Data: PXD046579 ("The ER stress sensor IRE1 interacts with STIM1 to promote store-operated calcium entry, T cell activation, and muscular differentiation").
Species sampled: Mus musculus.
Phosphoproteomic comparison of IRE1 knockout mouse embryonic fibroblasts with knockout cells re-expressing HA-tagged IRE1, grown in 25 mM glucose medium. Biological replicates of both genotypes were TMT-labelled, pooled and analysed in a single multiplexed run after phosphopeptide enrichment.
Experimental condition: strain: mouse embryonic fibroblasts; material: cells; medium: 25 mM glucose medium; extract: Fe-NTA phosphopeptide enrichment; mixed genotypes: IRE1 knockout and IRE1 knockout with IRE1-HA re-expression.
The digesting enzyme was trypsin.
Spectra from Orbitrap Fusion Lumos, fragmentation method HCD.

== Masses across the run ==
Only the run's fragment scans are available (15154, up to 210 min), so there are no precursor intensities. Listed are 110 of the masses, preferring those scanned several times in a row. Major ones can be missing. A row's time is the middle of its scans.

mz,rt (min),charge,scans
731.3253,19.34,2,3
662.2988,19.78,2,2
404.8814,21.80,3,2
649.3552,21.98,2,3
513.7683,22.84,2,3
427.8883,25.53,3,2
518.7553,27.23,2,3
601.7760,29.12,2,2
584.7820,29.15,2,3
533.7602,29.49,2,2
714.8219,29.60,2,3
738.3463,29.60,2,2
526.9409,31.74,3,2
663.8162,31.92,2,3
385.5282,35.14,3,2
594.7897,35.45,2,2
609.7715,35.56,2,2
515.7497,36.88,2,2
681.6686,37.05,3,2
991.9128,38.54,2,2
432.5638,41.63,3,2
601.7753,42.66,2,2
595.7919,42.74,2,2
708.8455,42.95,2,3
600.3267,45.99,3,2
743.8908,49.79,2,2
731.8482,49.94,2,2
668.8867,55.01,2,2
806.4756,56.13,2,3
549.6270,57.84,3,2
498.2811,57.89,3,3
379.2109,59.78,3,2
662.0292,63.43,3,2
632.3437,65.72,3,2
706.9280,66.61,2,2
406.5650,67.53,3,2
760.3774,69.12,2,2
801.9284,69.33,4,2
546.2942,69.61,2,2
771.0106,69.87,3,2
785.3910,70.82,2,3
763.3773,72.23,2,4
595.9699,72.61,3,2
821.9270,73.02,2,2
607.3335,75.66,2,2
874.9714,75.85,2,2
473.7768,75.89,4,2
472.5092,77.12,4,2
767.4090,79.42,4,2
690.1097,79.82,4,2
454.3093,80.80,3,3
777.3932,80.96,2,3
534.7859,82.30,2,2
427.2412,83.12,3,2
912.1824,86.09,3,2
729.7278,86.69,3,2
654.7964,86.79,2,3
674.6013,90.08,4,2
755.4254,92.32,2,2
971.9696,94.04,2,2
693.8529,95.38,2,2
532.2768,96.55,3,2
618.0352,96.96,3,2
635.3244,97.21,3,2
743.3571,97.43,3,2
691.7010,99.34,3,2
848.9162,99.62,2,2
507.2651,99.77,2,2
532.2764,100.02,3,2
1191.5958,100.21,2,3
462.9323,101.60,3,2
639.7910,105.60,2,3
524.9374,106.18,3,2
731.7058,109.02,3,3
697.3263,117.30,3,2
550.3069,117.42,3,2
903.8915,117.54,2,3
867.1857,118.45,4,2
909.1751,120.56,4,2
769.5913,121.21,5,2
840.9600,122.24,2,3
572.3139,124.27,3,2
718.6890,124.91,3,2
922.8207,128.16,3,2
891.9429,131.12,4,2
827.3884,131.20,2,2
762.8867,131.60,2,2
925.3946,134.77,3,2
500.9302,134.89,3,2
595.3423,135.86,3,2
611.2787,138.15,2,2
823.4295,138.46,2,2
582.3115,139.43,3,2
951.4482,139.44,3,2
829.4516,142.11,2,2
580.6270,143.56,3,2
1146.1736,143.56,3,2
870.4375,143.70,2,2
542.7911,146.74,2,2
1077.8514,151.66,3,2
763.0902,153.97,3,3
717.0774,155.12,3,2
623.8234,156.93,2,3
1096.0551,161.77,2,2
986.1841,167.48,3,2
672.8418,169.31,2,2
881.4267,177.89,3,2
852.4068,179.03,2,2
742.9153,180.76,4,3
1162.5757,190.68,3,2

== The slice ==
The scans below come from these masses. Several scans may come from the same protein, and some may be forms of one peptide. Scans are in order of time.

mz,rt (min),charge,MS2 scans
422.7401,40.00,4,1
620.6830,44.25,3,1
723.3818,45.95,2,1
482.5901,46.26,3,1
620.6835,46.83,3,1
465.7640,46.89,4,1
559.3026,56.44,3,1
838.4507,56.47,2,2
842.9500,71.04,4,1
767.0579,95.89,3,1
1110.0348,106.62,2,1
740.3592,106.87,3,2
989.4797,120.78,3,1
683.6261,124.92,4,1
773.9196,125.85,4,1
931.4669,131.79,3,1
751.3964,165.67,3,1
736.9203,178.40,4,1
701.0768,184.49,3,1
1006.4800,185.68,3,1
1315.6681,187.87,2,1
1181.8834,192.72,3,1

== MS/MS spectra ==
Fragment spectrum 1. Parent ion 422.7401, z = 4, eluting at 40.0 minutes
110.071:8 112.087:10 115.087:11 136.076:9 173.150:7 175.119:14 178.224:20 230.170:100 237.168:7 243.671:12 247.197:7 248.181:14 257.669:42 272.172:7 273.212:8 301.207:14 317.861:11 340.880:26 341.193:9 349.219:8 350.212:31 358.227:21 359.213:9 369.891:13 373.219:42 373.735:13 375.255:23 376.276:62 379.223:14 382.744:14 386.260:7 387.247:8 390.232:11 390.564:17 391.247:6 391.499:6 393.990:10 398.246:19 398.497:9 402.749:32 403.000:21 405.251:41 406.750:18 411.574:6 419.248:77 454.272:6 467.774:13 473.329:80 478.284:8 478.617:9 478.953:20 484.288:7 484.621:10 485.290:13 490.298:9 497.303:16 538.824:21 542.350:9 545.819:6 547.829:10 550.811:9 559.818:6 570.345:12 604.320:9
Peptide: [TMT6plex]-AGRPSRPPS[Phospho]PK[TMT6plex]
Conf.: fairly confident, 85%
Lower-ranked matches: [TMT6plex]-AGRPS[Phospho]RPPSPK[TMT6plex], doubtful, 10%
The fragments leave the site open.
Fragment assignments (best match): 376.276 is y1, 473.329 is y2, 237.168 is y2++, 301.207 is b1, 358.227 is b2, 257.669 is b3++, 317.861 is b7+++, 350.212 is b8+++, 542.350 is y3-H3PO4, 490.298 is y7-H3PO4++, 538.824 is y8-H3PO4++, 497.303 is b3-NH3, 419.248 is b6-NH3++, 467.774 is b7-NH3++, 273.212 is a1, 398.246 is p-H3PO4++++, 341.193 is internal RPS, 112.087 is imm(R-NH3), 230.170 is whole tag, 398.497 is p-H3PO4++++ isotope

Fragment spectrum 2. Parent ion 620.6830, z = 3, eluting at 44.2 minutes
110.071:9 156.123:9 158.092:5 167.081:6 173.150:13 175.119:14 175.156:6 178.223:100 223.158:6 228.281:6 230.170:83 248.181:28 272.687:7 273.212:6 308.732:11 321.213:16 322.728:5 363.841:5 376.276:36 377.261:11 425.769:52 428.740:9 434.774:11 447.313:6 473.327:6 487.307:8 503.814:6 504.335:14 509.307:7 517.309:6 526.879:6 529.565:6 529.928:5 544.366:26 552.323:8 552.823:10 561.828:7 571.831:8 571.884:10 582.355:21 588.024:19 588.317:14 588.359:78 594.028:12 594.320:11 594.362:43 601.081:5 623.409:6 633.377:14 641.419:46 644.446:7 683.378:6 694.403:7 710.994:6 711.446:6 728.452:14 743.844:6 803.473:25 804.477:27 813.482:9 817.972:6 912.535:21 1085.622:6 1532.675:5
Peptide: [TMT6plex]-GK[TMT6plex]HS[Phospho]PSSPPAK[TMT6plex]
Conf.: confident, 99%
Lower-ranked matches: nothing close
Fragment assignments: 376.276 is y1, 447.313 is y2, 544.366 is y3, 272.687 is y3++, 641.419 is y4, 321.213 is y4++, 728.452 is y5, 912.535 is y7, 644.446 is b2, 322.728 is b2++, 623.409 is y4-H2O, 425.769 is b4-H3PO4++, 588.024 is p-H3PO4+++, 110.071 is imm(H), 230.170 is whole tag

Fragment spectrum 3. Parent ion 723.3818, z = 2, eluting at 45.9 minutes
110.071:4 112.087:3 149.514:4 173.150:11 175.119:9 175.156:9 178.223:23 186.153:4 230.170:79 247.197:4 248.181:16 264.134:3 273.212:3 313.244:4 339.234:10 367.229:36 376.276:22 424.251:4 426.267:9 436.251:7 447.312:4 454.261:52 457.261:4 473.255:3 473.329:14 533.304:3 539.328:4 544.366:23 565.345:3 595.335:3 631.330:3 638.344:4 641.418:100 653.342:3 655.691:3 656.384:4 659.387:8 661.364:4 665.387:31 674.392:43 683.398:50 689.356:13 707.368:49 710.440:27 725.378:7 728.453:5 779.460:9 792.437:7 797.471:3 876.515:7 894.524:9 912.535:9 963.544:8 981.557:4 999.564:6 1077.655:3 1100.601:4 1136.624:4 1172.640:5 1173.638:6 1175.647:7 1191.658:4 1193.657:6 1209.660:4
Relative to scan 2, the neutral mass is about 414.28 Da lighter. Shared peaks include that scan's y1, y2, y3 and y4.
Peptide: [TMT6plex]-HSPSS[Phospho]PPAK[TMT6plex]
Conf.: fairly confident, 90%
Lower-ranked matches: [TMT6plex]-HSPS[Phospho]SPPAK[TMT6plex], doubtful, 5%
The fragments leave the site open.
Fragment assignments (best match): 376.276 is y1, 447.312 is y2, 544.366 is y3, 641.418 is y4, 367.229 is b1, 454.261 is b2, 638.344 is b4, 710.440 is y5-H3PO4, 797.471 is y6-H3PO4, 894.524 is y7-H3PO4, 981.557 is y8-H3PO4, 436.251 is b2-H2O, 533.304 is b3-H2O, 707.368 is b5-H3PO4, 339.234 is a1, 426.267 is a2, 674.392 is p-H3PO4++, 110.071 is imm(H), 230.170 is whole tag

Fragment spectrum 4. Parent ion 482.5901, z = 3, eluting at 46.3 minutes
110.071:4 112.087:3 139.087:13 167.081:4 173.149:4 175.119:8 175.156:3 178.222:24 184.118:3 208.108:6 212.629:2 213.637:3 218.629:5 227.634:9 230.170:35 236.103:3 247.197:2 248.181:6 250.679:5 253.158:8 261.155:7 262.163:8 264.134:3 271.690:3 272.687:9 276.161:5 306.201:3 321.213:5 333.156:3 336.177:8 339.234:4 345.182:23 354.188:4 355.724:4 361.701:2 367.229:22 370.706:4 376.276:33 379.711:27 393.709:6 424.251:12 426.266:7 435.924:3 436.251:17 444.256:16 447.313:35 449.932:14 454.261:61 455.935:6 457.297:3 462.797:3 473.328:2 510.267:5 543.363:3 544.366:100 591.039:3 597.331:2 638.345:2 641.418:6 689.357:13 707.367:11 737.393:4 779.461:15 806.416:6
Same neutral mass as scan 3, at another charge and at about the same time. Shared peaks include that scan's b1, b2, b4, y1, y2, y3 and y4.
Peptide: [TMT6plex]-HSPSS[Phospho]PPAK[TMT6plex]
Conf.: confident, 98%
Lower-ranked matches: nothing close
Fragment assignments: 376.276 is y1, 447.313 is y2, 544.366 is y3, 272.687 is y3++, 641.418 is y4, 321.213 is y4++, 367.229 is b1, 184.118 is b1++, 454.261 is b2, 227.634 is b2++, 276.161 is b3++, 638.345 is b4, 355.724 is y5-H3PO4++, 436.251 is b2-H2O, 218.629 is b2-H2O++, 707.367 is b5-H3PO4, 354.188 is b5-H3PO4++, 339.234 is a1, 426.266 is a2, 449.932 is p-H3PO4+++, 110.071 is imm(H), 230.170 is whole tag

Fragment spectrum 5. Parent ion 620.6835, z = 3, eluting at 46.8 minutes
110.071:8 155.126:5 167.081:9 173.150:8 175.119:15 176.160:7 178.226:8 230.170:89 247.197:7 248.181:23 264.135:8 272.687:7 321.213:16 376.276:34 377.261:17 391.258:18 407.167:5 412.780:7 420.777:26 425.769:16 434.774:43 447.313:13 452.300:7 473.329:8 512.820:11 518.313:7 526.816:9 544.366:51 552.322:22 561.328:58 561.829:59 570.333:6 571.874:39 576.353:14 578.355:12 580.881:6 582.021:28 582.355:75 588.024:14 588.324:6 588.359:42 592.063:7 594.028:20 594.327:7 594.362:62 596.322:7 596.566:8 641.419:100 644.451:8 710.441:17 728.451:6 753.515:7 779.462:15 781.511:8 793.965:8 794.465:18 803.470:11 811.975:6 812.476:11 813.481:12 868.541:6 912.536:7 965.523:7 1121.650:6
The same precursor as scan 2, but 3 min later. A modification may sit on another residue here, which would move the fragments between the two sites. Shared peaks include scan 2's b2, y1, y2, y3, y3++, y4 and y4++.
Peptide: [TMT6plex]-GK[TMT6plex]HSPSS[Phospho]PPAK[TMT6plex]
Conf.: leaning, 65%
Lower-ranked matches: [TMT6plex]-GK[TMT6plex]HS[Phospho]PSSPPAK[TMT6plex], doubtful, 20%; [TMT6plex]-GK[TMT6plex]HSPS[Phospho]SPPAK[TMT6plex], doubtful, 10%
The fragments leave the site open.
Fragment assignments (best match): 376.276 is y1, 447.313 is y2, 544.366 is y3, 272.687 is y3++, 641.419 is y4, 321.213 is y4++, 644.451 is b2, 781.511 is b3, 391.258 is b3++, 868.541 is b4, 434.774 is b4++, 526.816 is b6++, 710.441 is y5-H3PO4, 425.769 is b4-H2O++, 1121.650 is b7-H3PO4, 561.328 is b7-H3PO4++, 753.515 is a3, 588.024 is p-H3PO4+++, 582.355 is internal K[TMT6plex]HS, 110.071 is imm(H), 230.170 is whole tag, 561.829 is b7-H3PO4++ isotope

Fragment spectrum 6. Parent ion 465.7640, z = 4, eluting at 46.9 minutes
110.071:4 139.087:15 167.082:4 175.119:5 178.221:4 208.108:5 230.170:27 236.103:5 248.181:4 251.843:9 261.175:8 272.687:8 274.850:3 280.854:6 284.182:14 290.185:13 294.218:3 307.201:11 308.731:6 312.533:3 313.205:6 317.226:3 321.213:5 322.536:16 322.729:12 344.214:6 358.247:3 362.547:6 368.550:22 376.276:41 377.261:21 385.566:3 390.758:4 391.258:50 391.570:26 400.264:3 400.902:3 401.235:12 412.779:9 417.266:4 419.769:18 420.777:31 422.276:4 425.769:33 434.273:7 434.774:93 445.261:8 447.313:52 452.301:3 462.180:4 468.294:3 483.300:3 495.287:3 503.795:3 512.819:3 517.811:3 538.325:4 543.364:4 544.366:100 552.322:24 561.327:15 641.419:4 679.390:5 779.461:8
Peptide: [TMT6plex]-GK[TMT6plex]HSPSS[Phospho]PPAK[TMT6plex]
Conf.: tentative, 45%
Lower-ranked matches: [TMT6plex]-GK[TMT6plex]HSPS[Phospho]SPPAK[TMT6plex], doubtful, 35%; [TMT6plex]-GK[TMT6plex]HS[Phospho]PSSPPAK[TMT6plex], doubtful, 20%
The fragments leave the site open.
Fragment assignments (best match): 376.276 is y1, 447.313 is y2, 544.366 is y3, 272.687 is y3++, 641.419 is y4, 321.213 is y4++, 322.729 is b2++, 391.258 is b3++, 261.175 is b3+++, 434.774 is b4++, 290.185 is b4+++, 483.300 is b5++, 322.536 is b5+++, 425.769 is b4-H2O++, 517.811 is b6-H2O++, 561.327 is b7-H3PO4++, 110.071 is imm(H), 230.170 is whole tag

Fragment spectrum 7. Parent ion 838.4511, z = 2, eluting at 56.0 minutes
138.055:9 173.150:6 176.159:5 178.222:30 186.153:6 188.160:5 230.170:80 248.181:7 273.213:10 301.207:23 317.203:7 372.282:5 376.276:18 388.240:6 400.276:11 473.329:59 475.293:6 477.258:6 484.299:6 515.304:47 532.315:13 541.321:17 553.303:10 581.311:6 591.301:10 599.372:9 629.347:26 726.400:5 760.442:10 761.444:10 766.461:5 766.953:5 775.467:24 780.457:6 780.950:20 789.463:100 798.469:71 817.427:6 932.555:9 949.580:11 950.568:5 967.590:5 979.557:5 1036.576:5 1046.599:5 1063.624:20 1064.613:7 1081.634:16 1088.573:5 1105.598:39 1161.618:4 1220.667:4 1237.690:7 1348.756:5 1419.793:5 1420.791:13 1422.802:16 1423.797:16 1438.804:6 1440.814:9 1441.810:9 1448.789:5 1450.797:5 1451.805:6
Peptide: [TMT6plex]-AVDNPPRGS[Phospho]PK[TMT6plex]
Conf.: confident, 99%
Lower-ranked matches: nothing close
Fragment assignments: 376.276 is y1, 473.329 is y2, 301.207 is b1, 400.276 is b2, 515.304 is b3, 629.347 is b4, 726.400 is b5, 979.557 is b7, 1036.576 is b8, 599.372 is y4-H3PO4, 949.580 is y7-H3PO4, 475.293 is y7-H3PO4++, 1063.624 is y8-H3PO4, 532.315 is y8-H3PO4++, 1105.598 is b9-H3PO4, 553.303 is b9-H3PO4++, 273.213 is a1, 372.282 is a2, 789.463 is p-H3PO4++, 230.170 is whole tag

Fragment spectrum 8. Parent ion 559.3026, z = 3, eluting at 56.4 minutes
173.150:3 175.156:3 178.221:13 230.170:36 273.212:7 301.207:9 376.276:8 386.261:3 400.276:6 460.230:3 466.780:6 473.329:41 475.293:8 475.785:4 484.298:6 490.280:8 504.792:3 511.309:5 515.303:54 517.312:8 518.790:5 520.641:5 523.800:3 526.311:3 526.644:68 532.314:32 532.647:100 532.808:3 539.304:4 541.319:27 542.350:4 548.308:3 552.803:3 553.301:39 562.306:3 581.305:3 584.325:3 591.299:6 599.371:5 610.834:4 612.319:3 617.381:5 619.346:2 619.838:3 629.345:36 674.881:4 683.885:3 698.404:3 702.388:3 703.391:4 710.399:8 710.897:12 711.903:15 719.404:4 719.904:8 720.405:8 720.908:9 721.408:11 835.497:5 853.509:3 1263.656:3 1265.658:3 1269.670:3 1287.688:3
The same neutral mass as scan 7, in a different charge state and at about the same time. Shared peaks include that scan's b1, b2, b3, b4, y1 and y2.
Peptide: [TMT6plex]-AVDNPPRGS[Phospho]PK[TMT6plex]
Conf.: confident, 99%
Lower-ranked matches: nothing close
Fragment assignments: 376.276 is y1, 473.329 is y2, 581.305 is y8++, 301.207 is b1, 400.276 is b2, 515.303 is b3, 629.345 is b4, 490.280 is b7++, 518.790 is b8++, 542.350 is y3-H3PO4, 599.371 is y4-H3PO4, 475.293 is y7-H3PO4++, 532.314 is y8-H3PO4++, 612.319 is b4-NH3, 273.212 is a1, 526.644 is p-H3PO4+++, 553.301 is p-H2O+++, 230.170 is whole tag

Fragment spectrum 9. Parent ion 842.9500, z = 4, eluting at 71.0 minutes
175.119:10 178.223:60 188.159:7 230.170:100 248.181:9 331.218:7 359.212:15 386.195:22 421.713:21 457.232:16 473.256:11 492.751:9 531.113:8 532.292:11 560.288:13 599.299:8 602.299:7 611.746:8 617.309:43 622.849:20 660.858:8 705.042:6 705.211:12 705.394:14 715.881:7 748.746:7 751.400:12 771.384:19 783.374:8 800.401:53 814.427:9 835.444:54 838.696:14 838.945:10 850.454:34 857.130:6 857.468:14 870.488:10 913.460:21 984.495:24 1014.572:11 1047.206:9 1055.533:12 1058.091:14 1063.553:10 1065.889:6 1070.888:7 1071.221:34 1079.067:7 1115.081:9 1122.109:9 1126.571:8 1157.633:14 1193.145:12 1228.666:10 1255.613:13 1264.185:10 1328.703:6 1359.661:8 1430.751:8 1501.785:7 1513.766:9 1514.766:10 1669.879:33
Peptide: [TMT6plex]-ENSGPGAAAAAESK[TMT6plex]PAAGESK[TMT6plex]PTGGQQGR
Conf.: confident, 99%
Lower-ranked matches: nothing close
Fragment assignments: 175.119 is y1, 602.299 is y6, 800.401 is y8, 622.849 is y10++, 1430.751 is y12, 715.881 is y12++, 1501.785 is y13, 751.400 is y13++, 1669.879 is y15, 835.444 is y15++, 705.394 is y17+++, 1122.109 is y18++, 1157.633 is y19++, 1193.145 is y20++, 1228.666 is y21++, 1264.185 is y22++, 359.212 is b1, 473.256 is b2, 560.288 is b3, 617.309 is b4, 771.384 is b6, 913.460 is b8, 984.495 is b9, 1055.533 is b10, 1126.571 is b11, 1255.613 is b12, 850.454 is b14++, 857.130 is b21+++, 783.374 is y8-NH3, 599.299 is b4-H2O, 331.218 is a1, 532.292 is a3, 838.696 is p-NH3++++, 230.170 is whole tag, 838.945 is p-NH3++++ isotope, 857.468 is b21+++ isotope

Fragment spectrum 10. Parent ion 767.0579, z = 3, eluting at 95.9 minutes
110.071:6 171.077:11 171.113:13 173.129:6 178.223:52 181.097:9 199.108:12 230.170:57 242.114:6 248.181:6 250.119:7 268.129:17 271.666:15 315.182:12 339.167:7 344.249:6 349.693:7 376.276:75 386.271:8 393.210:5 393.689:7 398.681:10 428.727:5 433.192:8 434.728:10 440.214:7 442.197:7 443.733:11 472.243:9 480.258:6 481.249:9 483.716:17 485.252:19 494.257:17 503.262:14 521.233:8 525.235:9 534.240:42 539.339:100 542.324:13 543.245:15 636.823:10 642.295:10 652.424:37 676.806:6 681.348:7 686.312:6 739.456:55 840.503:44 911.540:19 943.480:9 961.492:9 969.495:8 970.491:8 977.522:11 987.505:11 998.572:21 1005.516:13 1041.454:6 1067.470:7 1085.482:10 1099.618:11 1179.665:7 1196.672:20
Peptide: [TMT6plex]-RSS[Phospho]SSSTTPTSATSLYK[TMT6plex]
Conf.: leaning, 65%
Lower-ranked matches: [TMT6plex]-RS[Phospho]SSSSTTPTSATSLYK[TMT6plex], doubtful, 30%
The fragments leave the site open.
Fragment assignments (best match): 376.276 is y1, 539.339 is y2, 652.424 is y3, 739.456 is y4, 840.503 is y5, 911.540 is y6, 998.572 is y7, 1099.618 is y8, 1196.672 is y9, 386.271 is b1, 542.324 is b3-H3PO4, 271.666 is b3-H3PO4++, 315.182 is b4-H3PO4++, 398.681 is b5-H2O++, 442.197 is b6-H2O++, 1005.516 is b8-H3PO4, 1085.482 is b8-H2O, 503.262 is b8-H3PO4++, 543.245 is b8-H2O++, 642.295 is b10-H2O++, 681.348 is b12-H3PO4++, 171.113 is internal TP-CO, 181.097 is internal TP-H2O, 199.108 is internal TP, 230.170 is whole tag

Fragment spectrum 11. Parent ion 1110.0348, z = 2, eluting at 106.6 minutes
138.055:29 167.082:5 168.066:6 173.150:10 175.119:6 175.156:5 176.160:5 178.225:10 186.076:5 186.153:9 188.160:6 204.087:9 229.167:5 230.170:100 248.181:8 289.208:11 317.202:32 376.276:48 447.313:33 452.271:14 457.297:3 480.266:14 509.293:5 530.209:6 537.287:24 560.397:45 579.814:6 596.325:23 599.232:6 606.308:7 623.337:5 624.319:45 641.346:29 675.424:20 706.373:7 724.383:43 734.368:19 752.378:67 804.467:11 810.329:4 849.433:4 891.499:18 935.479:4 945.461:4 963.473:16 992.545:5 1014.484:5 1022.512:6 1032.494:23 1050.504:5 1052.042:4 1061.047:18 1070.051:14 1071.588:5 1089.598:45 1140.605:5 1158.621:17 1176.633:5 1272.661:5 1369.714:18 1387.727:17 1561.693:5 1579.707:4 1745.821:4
Peptide: [TMT6plex]-SYGSQPNS[Phospho]PTSEDLAK[TMT6plex]
Conf.: confident, 99%
Lower-ranked matches: nothing close
Fragment assignments: 376.276 is y1, 447.313 is y2, 560.397 is y3, 675.424 is y4, 804.467 is y5, 891.499 is y6, 992.545 is y7, 1089.598 is y8, 317.202 is b1, 480.266 is b2, 537.287 is b3, 624.319 is b4, 752.378 is b5, 849.433 is b6, 963.473 is b7, 1071.588 is y8-H2O, 1158.621 is y9-H3PO4, 579.814 is y9-H3PO4++, 1272.661 is y10-H3PO4, 1369.714 is y11-H3PO4, 606.308 is b4-H2O, 734.368 is b5-H2O, 945.461 is b7-H2O, 1032.494 is b8-H3PO4, 1561.693 is b13-H3PO4, 1745.821 is b15-H3PO4, 289.208 is a1, 452.271 is a2, 509.293 is a3, 596.325 is a4, 724.383 is a5, 935.479 is a7, 1061.047 is p-H3PO4++, 530.209 is internal PTSED, 230.170 is whole tag

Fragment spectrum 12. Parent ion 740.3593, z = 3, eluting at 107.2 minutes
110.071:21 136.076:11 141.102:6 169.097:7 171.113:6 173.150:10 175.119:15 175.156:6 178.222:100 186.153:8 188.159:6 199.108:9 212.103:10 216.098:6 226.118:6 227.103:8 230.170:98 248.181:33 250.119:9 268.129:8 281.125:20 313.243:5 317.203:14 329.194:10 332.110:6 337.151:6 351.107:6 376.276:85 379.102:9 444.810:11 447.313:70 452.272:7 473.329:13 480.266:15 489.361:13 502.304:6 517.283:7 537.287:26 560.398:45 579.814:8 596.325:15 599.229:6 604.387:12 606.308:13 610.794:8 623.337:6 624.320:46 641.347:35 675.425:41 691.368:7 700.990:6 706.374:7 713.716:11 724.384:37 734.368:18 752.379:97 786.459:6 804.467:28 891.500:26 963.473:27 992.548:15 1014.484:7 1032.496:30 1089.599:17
Same neutral mass as scan 11, in a different charge state. Recurring here: that scan's y1, y2, y3, y4, y5, y6, y7 and y8.
Peptide: [TMT6plex]-SYGSQPNS[Phospho]PTSEDLAK[TMT6plex]
Conf.: confident, 99%
Lower-ranked matches: nothing close
Fragment assignments: 376.276 is y1, 447.313 is y2, 560.398 is y3, 675.425 is y4, 804.467 is y5, 891.500 is y6, 992.548 is y7, 1089.599 is y8, 317.203 is b1, 480.266 is b2, 537.287 is b3, 624.320 is b4, 752.379 is b5, 963.473 is b7, 786.459 is y5-H2O, 579.814 is y9-H3PO4++, 606.308 is b4-H2O, 1032.496 is b8-H3PO4, 452.272 is a2, 596.325 is a4, 724.384 is a5, 171.113 is internal PT-CO, 199.108 is internal PT, 212.103 is internal PN, 216.098 is internal SQ, 226.118 is internal QP, 332.110 is internal SED, 379.102 is internal PNS[Phospho], 136.076 is imm(Y), 230.170 is whole tag

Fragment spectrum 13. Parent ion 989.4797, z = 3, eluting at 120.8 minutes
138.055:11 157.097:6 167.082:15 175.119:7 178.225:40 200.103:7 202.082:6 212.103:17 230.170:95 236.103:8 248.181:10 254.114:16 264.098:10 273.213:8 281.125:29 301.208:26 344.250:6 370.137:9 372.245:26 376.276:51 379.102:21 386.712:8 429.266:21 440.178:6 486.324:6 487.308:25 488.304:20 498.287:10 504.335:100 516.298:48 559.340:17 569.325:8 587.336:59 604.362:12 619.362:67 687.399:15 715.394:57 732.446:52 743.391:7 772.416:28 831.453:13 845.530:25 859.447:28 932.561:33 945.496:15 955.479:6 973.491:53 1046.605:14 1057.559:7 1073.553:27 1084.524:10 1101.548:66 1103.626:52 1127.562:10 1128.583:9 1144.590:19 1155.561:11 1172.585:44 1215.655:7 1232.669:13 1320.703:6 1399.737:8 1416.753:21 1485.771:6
Peptide: [TMT6plex]-AAGSAQGSNQAPNS[Phospho]PSEGNSLLDQK[TMT6plex]
Conf.: confident, 98%
Lower-ranked matches: nothing close
Fragment assignments: 376.276 is y1, 504.335 is y2, 619.362 is y3, 732.446 is y4, 845.530 is y5, 932.561 is y6, 1046.605 is y7, 1103.626 is y8, 1232.669 is y9, 1416.753 is y11, 301.208 is b1, 372.245 is b2, 429.266 is b3, 516.298 is b4, 587.336 is b5, 715.394 is b6, 772.416 is b7, 859.447 is b8, 973.491 is b9, 1101.548 is b10, 1172.585 is b11, 486.324 is y2-H2O, 487.308 is y2-NH3, 1399.737 is y11-NH3, 1485.771 is y12-H3PO4, 743.391 is y12-H3PO4++, 498.287 is b4-H2O, 569.325 is b5-H2O, 955.479 is b9-H2O, 1084.524 is b10-NH3, 1155.561 is b11-NH3, 273.213 is a1, 344.250 is a2, 488.304 is a4, 559.340 is a5, 687.399 is a6, 831.453 is a8, 945.496 is a9, 1073.553 is a10, 1144.590 is a11, 200.103 is internal AQ, 202.082 is internal SN, 212.103 is internal PN, 379.102 is internal PNS[Phospho], 230.170 is whole tag

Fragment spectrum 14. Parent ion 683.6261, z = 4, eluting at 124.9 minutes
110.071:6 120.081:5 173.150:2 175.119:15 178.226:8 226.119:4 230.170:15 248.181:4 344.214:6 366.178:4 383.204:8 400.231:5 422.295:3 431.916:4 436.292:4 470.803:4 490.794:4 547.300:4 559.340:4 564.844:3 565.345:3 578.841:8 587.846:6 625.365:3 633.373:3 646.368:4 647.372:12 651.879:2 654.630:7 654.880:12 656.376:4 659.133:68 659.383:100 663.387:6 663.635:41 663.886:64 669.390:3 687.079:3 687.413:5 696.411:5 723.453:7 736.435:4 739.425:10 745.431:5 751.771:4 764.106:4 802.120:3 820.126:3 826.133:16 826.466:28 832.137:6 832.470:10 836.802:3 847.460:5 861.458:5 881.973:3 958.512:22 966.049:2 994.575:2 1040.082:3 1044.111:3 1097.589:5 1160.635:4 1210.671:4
Peptide: [TMT6plex]-NLGK[TMT6plex]S[Phospho]SEHLLRPSQVFPQR
Conf.: fairly confident, 95%
Lower-ranked matches: nothing close
Fragment assignments: 175.119 is y1, 400.231 is y3, 547.300 is y4, 646.368 is y5, 861.458 is y7, 958.512 is y8, 739.425 is y12++, 847.460 is y14++, 344.214 is b1, 436.292 is b4++, 383.204 is y3-NH3, 1097.589 is y9-NH3, 1210.671 is y10-NH3, 881.973 is y15-H3PO4++, 470.803 is b5-H3PO4++, 578.841 is b7-H3PO4++, 647.372 is b8-H3PO4++, 994.575 is b14-H3PO4++, 1044.111 is b15-H3PO4++, 659.133 is p-H3PO4++++, 110.071 is imm(H), 120.081 is imm(F), 230.170 is whole tag, 659.383 is p-H3PO4++++ isotope

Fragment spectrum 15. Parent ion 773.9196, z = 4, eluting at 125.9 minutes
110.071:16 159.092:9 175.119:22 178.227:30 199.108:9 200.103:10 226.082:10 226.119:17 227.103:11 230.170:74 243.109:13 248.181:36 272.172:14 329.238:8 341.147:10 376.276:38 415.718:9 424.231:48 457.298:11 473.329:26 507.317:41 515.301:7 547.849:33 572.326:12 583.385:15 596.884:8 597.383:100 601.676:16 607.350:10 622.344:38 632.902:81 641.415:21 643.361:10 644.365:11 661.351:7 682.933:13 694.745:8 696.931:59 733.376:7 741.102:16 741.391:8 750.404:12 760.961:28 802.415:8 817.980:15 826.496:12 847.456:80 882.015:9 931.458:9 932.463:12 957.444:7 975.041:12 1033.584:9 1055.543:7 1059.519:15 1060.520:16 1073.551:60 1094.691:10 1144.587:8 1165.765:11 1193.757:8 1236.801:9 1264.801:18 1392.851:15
Peptide: [TMT6plex]-VLRPQVTAVAQQNQGEAPEPQDMK[TMT6plex]
Conf.: confident, 99%
Lower-ranked matches: nothing close
Fragment assignments: 376.276 is y1, 507.317 is y2, 622.344 is y3, 750.404 is y4, 847.456 is y5, 424.231 is y5++, 1073.551 is y7, 1144.587 is y8, 329.238 is b1, 1094.691 is b8, 547.849 is b8++, 1193.757 is b9, 597.383 is b9++, 1264.801 is b10, 632.902 is b10++, 1392.851 is b11, 696.931 is b11++, 760.961 is b12++, 817.980 is b13++, 882.015 is b14++, 975.041 is b16++, 733.376 is y4-NH3, 415.718 is y5-NH3++, 1055.543 is y7-H2O, 1165.765 is a9, 1236.801 is a10, 199.108 is internal PE-CO, 200.103 is internal AQ, 226.119 is internal PQ, 227.103 is internal PE, 243.109 is internal QN, 341.147 is internal PQD, 230.170 is whole tag

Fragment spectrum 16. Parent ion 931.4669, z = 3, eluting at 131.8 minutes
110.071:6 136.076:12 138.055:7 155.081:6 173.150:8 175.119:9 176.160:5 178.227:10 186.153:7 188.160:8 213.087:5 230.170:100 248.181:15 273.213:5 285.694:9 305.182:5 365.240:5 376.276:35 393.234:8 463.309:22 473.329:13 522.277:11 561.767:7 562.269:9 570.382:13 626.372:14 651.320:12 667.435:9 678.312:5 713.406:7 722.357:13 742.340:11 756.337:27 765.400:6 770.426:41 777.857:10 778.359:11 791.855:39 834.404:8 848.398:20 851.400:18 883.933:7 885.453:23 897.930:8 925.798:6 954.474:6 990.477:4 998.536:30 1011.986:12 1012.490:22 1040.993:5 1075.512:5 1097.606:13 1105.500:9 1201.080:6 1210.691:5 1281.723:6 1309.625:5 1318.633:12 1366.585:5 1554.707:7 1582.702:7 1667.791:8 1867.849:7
Peptide: [TMT6plex]-YEEAERDC[Carbamidomethyl]TQAIVLDGSYSK[TMT6plex]
Conf.: confident, 99%
Lower-ranked matches: nothing close
Fragment assignments: 376.276 is y1, 463.309 is y2, 626.372 is y3, 713.406 is y4, 770.426 is y5, 885.453 is y6, 998.536 is y7, 1097.606 is y8, 1210.691 is y9, 1281.723 is y10, 393.234 is b1, 522.277 is b2, 651.320 is b3, 722.357 is b4, 851.400 is b5, 561.767 is b7++, 756.337 is b10++, 1582.702 is b11, 791.855 is b11++, 848.398 is b12++, 897.930 is b13++, 954.474 is b14++, 1011.986 is b15++, 990.477 is b6-NH3, 1105.500 is b7-NH3, 1366.585 is b9-NH3, 365.240 is a1, 1554.707 is a11, 925.798 is p-NH3+++, 136.076 is imm(Y), 230.170 is whole tag, 562.269 is b7++ isotope, 1012.490 is b15++ isotope

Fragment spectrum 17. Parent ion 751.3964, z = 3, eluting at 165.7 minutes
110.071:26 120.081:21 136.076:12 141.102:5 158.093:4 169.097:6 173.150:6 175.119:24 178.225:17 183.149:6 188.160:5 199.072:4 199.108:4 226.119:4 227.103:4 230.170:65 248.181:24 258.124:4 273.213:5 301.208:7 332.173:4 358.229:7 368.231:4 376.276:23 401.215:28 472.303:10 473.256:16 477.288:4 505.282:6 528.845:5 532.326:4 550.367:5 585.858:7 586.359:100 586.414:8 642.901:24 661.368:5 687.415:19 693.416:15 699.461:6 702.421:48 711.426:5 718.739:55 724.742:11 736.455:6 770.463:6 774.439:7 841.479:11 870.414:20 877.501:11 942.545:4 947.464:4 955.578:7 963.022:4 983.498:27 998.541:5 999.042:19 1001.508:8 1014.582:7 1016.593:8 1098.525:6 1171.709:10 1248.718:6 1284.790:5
Peptide: [TMT6plex]-QDLK[TMT6plex]LDIPTGMT[Phospho]PER
Conf.: fairly confident, 95%
Lower-ranked matches: [TMT6plex]-QDLK[TMT6plex]LDIPT[Phospho]GMTPER, doubtful, 5%
The fragments leave the site open.
Fragment assignments (best match): 175.119 is y1, 401.215 is y3, 358.229 is b1, 473.256 is b2, 472.303 is b4++, 528.845 is b5++, 1171.709 is b6, 586.359 is b6++, 1284.790 is b7, 642.901 is b7++, 770.463 is b10++, 158.093 is y1-NH3, 870.414 is y8-H3PO4, 983.498 is y9-H3PO4, 1098.525 is y10-H3PO4, 841.479 is y13-H3PO4++, 877.501 is b12-H3PO4++, 718.739 is p-H3PO4+++, 199.108 is internal PT, 227.103 is internal PE, 699.461 is internal DLK[TMT6plex]L, 230.170 is whole tag

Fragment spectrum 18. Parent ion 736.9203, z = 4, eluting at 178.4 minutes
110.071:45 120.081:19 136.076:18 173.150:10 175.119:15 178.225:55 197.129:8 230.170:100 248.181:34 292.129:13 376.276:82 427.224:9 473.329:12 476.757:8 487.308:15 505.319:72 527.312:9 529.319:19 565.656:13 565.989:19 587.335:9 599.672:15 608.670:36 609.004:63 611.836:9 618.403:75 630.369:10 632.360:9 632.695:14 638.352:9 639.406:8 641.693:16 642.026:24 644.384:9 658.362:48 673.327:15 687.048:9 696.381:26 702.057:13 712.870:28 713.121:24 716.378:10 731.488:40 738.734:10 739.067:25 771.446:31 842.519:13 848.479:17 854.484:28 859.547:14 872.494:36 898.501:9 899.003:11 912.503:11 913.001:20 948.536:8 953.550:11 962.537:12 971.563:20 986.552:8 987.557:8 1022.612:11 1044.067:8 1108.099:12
Peptide: [TMT6plex]-GLEEITVHNK[TMT6plex]DEVYQILEK[TMT6plex]
Conf.: confident, 99%
Lower-ranked matches: nothing close
Fragment assignments: 376.276 is y1, 505.319 is y2, 618.403 is y3, 731.488 is y4, 859.547 is y5, 1022.612 is y6, 987.557 is y12++, 529.319 is b3, 658.362 is b4, 771.446 is b5, 872.494 is b6, 971.563 is b7, 611.836 is b9++, 527.312 is b10+++, 565.656 is b11+++, 912.503 is b12++, 608.670 is b12+++, 641.693 is b13+++, 738.734 is b15+++, 487.308 is y2-H2O, 842.519 is y5-NH3, 854.484 is b6-H2O, 953.550 is b7-H2O, 630.369 is a4, 292.129 is internal YQ, 587.335 is internal NK[TMT6plex]D, 716.378 is internal NK[TMT6plex]DE, 110.071 is imm(H), 136.076 is imm(Y), 230.170 is whole tag, 565.989 is b11+++ isotope, 609.004 is b12+++ isotope, 642.026 is b13+++ isotope, 739.067 is b15+++ isotope, 913.001 is b12++ isotope

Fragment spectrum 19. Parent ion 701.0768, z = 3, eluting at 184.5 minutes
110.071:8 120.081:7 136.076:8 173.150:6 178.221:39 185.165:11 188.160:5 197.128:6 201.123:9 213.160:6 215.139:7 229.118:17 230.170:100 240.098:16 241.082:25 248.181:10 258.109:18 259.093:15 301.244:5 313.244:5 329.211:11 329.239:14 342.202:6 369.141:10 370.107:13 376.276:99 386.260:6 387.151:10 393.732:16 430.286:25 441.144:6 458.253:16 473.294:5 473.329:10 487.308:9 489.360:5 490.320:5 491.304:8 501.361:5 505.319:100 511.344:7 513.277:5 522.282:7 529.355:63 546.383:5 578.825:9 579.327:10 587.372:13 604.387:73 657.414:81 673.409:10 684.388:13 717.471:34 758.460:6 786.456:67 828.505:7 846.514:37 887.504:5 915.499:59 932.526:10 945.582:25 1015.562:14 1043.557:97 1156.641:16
Peptide: [TMT6plex]-VTVQEEQIVELVEK[TMT6plex]
Conf.: confident, 99%
Lower-ranked matches: nothing close
Fragment assignments: 376.276 is y1, 505.319 is y2, 604.387 is y3, 717.471 is y4, 846.514 is y5, 945.582 is y6, 473.294 is y6++, 329.239 is b1, 430.286 is b2, 529.355 is b3, 657.414 is b4, 786.456 is b5, 915.499 is b6, 1043.557 is b7, 1156.641 is b8, 487.308 is y2-H2O, 828.505 is y5-H2O, 511.344 is b3-H2O, 301.244 is a1, 501.361 is a3, 758.460 is a5, 887.504 is a6, 1015.562 is a7, 185.165 is internal IV-CO, 201.123 is internal TV, 213.160 is internal IV, 229.118 is internal VE, 240.098 is internal QE-H2O, 241.082 is internal EE-H2O, 258.109 is internal QE, 259.093 is internal EE, 342.202 is internal IVE, 369.141 is internal QEE-H2O, 387.151 is internal QEE, 230.170 is whole tag

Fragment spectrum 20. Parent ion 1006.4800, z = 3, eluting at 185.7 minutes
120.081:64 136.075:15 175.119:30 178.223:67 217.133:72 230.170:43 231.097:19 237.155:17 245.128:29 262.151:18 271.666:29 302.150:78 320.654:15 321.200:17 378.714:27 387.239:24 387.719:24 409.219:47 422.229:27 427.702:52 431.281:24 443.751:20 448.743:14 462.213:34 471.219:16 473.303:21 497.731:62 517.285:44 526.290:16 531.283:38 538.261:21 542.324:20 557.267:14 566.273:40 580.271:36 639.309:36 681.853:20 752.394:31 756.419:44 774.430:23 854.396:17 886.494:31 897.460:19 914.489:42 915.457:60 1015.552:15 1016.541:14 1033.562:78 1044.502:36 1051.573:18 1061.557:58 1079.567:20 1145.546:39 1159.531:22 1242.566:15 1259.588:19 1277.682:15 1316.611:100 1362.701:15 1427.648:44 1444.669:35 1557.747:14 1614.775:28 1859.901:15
Peptide: [TMT6plex]-SRS[Phospho]VDSAFPFGLQGNTEYLTEFSR
Conf.: confident, 98%
Lower-ranked matches: nothing close
Fragment assignments: 175.119 is y1, 262.151 is y2, 409.219 is y3, 538.261 is y4, 639.309 is y5, 752.394 is y6, 915.457 is y7, 1044.502 is y8, 1145.546 is y9, 1259.588 is y10, 1316.611 is y11, 1444.669 is y12, 1557.747 is y13, 1614.775 is y14, 473.303 is b2, 237.155 is b2++, 320.654 is b3++, 854.396 is b5, 427.702 is b5++, 471.219 is b6++, 1159.531 is b8, 580.271 is b8++, 1242.566 is y10-NH3, 1427.648 is y12-NH3, 542.324 is b3-H3PO4, 271.666 is b3-H3PO4++, 321.200 is b4-H3PO4++, 756.419 is b5-H3PO4, 378.714 is b5-H3PO4++, 422.229 is b6-H3PO4++, 462.213 is b6-H2O++, 914.489 is b7-H3PO4, 497.731 is b7-H2O++, 1061.557 is b8-H3PO4, 531.283 is b8-H3PO4++, 1362.701 is b11-H3PO4, 681.853 is b11-H3PO4++, 217.133 is internal FP-CO, 231.097 is internal TE, 245.128 is internal FP, 302.150 is internal PFG, 120.081 is imm(F), 136.075 is imm(Y), 230.170 is whole tag

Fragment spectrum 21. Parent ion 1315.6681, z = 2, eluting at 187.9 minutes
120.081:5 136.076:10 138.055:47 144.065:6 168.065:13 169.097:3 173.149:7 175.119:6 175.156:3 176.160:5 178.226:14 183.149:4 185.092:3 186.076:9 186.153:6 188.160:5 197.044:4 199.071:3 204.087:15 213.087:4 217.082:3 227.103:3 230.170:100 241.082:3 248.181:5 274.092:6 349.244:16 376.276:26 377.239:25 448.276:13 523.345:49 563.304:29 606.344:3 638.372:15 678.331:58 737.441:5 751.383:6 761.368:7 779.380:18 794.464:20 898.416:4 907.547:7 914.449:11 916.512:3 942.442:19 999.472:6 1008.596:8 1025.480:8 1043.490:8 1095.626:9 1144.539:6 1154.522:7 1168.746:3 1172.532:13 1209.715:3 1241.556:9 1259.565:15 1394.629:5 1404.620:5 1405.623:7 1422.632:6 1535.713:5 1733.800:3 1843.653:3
Peptide: [TMT6plex]-FADDTYTESYISTIGVDFK[TMT6plex]
Conf.: confident, 99%
Lower-ranked matches: nothing close
Fragment assignments: 376.276 is y1, 523.345 is y2, 638.372 is y3, 737.441 is y4, 794.464 is y5, 907.547 is y6, 1008.596 is y7, 1095.626 is y8, 377.239 is b1, 448.276 is b2, 563.304 is b3, 678.331 is b4, 779.380 is b5, 942.442 is b6, 1043.490 is b7, 1172.532 is b8, 1259.565 is b9, 1422.632 is b10, 1535.713 is b11, 761.368 is b5-H2O, 1025.480 is b7-H2O, 1154.522 is b8-H2O, 1241.556 is b9-H2O, 1404.620 is b10-H2O, 349.244 is a1, 751.383 is a5, 914.449 is a6, 1144.539 is a8, 1394.629 is a10, 199.071 is internal DT-H2O, 217.082 is internal DT, 120.081 is imm(F), 136.076 is imm(Y), 230.170 is whole tag, 1405.623 is b10-H2O isotope

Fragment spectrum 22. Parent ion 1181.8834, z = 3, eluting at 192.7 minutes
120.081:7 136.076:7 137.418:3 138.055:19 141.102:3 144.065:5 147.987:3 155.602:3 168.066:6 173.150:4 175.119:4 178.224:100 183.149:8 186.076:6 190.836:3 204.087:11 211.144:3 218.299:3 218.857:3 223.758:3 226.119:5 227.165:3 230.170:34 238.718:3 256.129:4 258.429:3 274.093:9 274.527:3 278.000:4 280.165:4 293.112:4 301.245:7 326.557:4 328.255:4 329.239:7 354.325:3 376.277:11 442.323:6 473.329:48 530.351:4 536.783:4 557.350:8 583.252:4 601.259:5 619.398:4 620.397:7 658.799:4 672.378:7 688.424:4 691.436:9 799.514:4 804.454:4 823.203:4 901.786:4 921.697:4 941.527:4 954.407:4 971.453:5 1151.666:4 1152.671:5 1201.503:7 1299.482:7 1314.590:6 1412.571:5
Peptide: [TMT6plex]-VLDDS[Phospho]DDDDLSSDAGSLYEAPLSYAFPK[TMT6plex]
Conf.: confident, 99%
Lower-ranked matches: nothing close
Fragment assignments: 376.277 is y1, 473.329 is y2, 620.397 is y3, 691.436 is y4, 941.527 is y6, 1151.666 is y8, 329.239 is b1, 442.323 is b2, 557.350 is b3, 672.378 is b4, 954.407 is b6, 1299.482 is b9, 1412.571 is b10, 971.453 is b7-H3PO4, 1201.503 is b9-H3PO4, 1314.590 is b10-H3PO4, 301.245 is a1, 120.081 is imm(F), 136.076 is imm(Y), 230.170 is whole tag, 1152.671 is y8 isotope

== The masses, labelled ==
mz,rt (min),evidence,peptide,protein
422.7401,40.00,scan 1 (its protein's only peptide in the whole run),[TMT6plex]-AGRPSRPPS[Phospho]PK[TMT6plex] (site uncertain),Tbc1d14 (rests on one peptide)
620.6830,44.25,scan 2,[TMT6plex]-GK[TMT6plex]HS[Phospho]PSSPPAK[TMT6plex],Cgnl1
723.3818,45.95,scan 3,[TMT6plex]-HSPSS[Phospho]PPAK[TMT6plex] (site uncertain),Cgnl1
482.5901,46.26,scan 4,[TMT6plex]-HSPSS[Phospho]PPAK[TMT6plex],Cgnl1
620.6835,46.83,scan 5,[TMT6plex]-GK[TMT6plex]HSPSS[Phospho]PPAK[TMT6plex] (site uncertain),Cgnl1
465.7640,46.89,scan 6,[TMT6plex]-GK[TMT6plex]HSPSS[Phospho]PPAK[TMT6plex] (site uncertain),Cgnl1
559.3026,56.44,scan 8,[TMT6plex]-AVDNPPRGS[Phospho]PK[TMT6plex],Rpap3
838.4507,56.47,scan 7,[TMT6plex]-AVDNPPRGS[Phospho]PK[TMT6plex],Rpap3
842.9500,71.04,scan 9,[TMT6plex]-ENSGPGAAAAAESK[TMT6plex]PAAGESK[TMT6plex]PTGGQQGR,Rpap3
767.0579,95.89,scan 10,[TMT6plex]-RSS[Phospho]SSSTTPTSATSLYK[TMT6plex] (site uncertain),Cgnl1
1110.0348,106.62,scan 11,[TMT6plex]-SYGSQPNS[Phospho]PTSEDLAK[TMT6plex],Cgnl1
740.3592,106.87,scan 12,[TMT6plex]-SYGSQPNS[Phospho]PTSEDLAK[TMT6plex],Cgnl1
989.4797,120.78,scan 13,[TMT6plex]-AAGSAQGSNQAPNS[Phospho]PSEGNSLLDQK[TMT6plex],Cgnl1
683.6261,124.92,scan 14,[TMT6plex]-NLGK[TMT6plex]S[Phospho]SEHLLRPSQVFPQR,Cgnl1
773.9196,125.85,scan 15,[TMT6plex]-VLRPQVTAVAQQNQGEAPEPQDMK[TMT6plex],Dync1h1
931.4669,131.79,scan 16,[TMT6plex]-YEEAERDC[Carbamidomethyl]TQAIVLDGSYSK[TMT6plex],Rpap3
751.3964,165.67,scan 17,[TMT6plex]-QDLK[TMT6plex]LDIPTGMT[Phospho]PER (site uncertain),Kif11
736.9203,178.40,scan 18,[TMT6plex]-GLEEITVHNK[TMT6plex]DEVYQILEK[TMT6plex],Kif11
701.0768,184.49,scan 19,[TMT6plex]-VTVQEEQIVELVEK[TMT6plex],Kif11
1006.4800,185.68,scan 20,[TMT6plex]-SRS[Phospho]VDSAFPFGLQGNTEYLTEFSR,Cgnl1
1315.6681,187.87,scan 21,[TMT6plex]-FADDTYTESYISTIGVDFK[TMT6plex],Rab1a (or a close relative)
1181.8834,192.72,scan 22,[TMT6plex]-VLDDS[Phospho]DDDDLSSDAGSLYEAPLSYAFPK[TMT6plex],Cgnl1

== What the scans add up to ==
- Scans 2, 3, 4, 5, 6, 10, 11, 12, 13, 14, 20 and 22: 8 peptides of Cingulin-like protein 1 (Cgnl1, Q6AW69). These scans cover residues 196-211, 296-312, 387-429, 437-447, 588-612 and 1262-1289 of its 1297 residues.
- Scans 7, 8, 9 and 16: 3 peptides of RNA polymerase II-associated protein 3 (Rpap3, Q9D706). These scans cover residues 253-281, 334-353 and 421-431 of its 660 residues.
- Scans 17, 18 and 19: 3 peptides of Kinesin-like protein KIF11 (Kif11, Q6P9P6). These scans cover residues 197-215, 411-424 and 914-928 of its 1052 residues.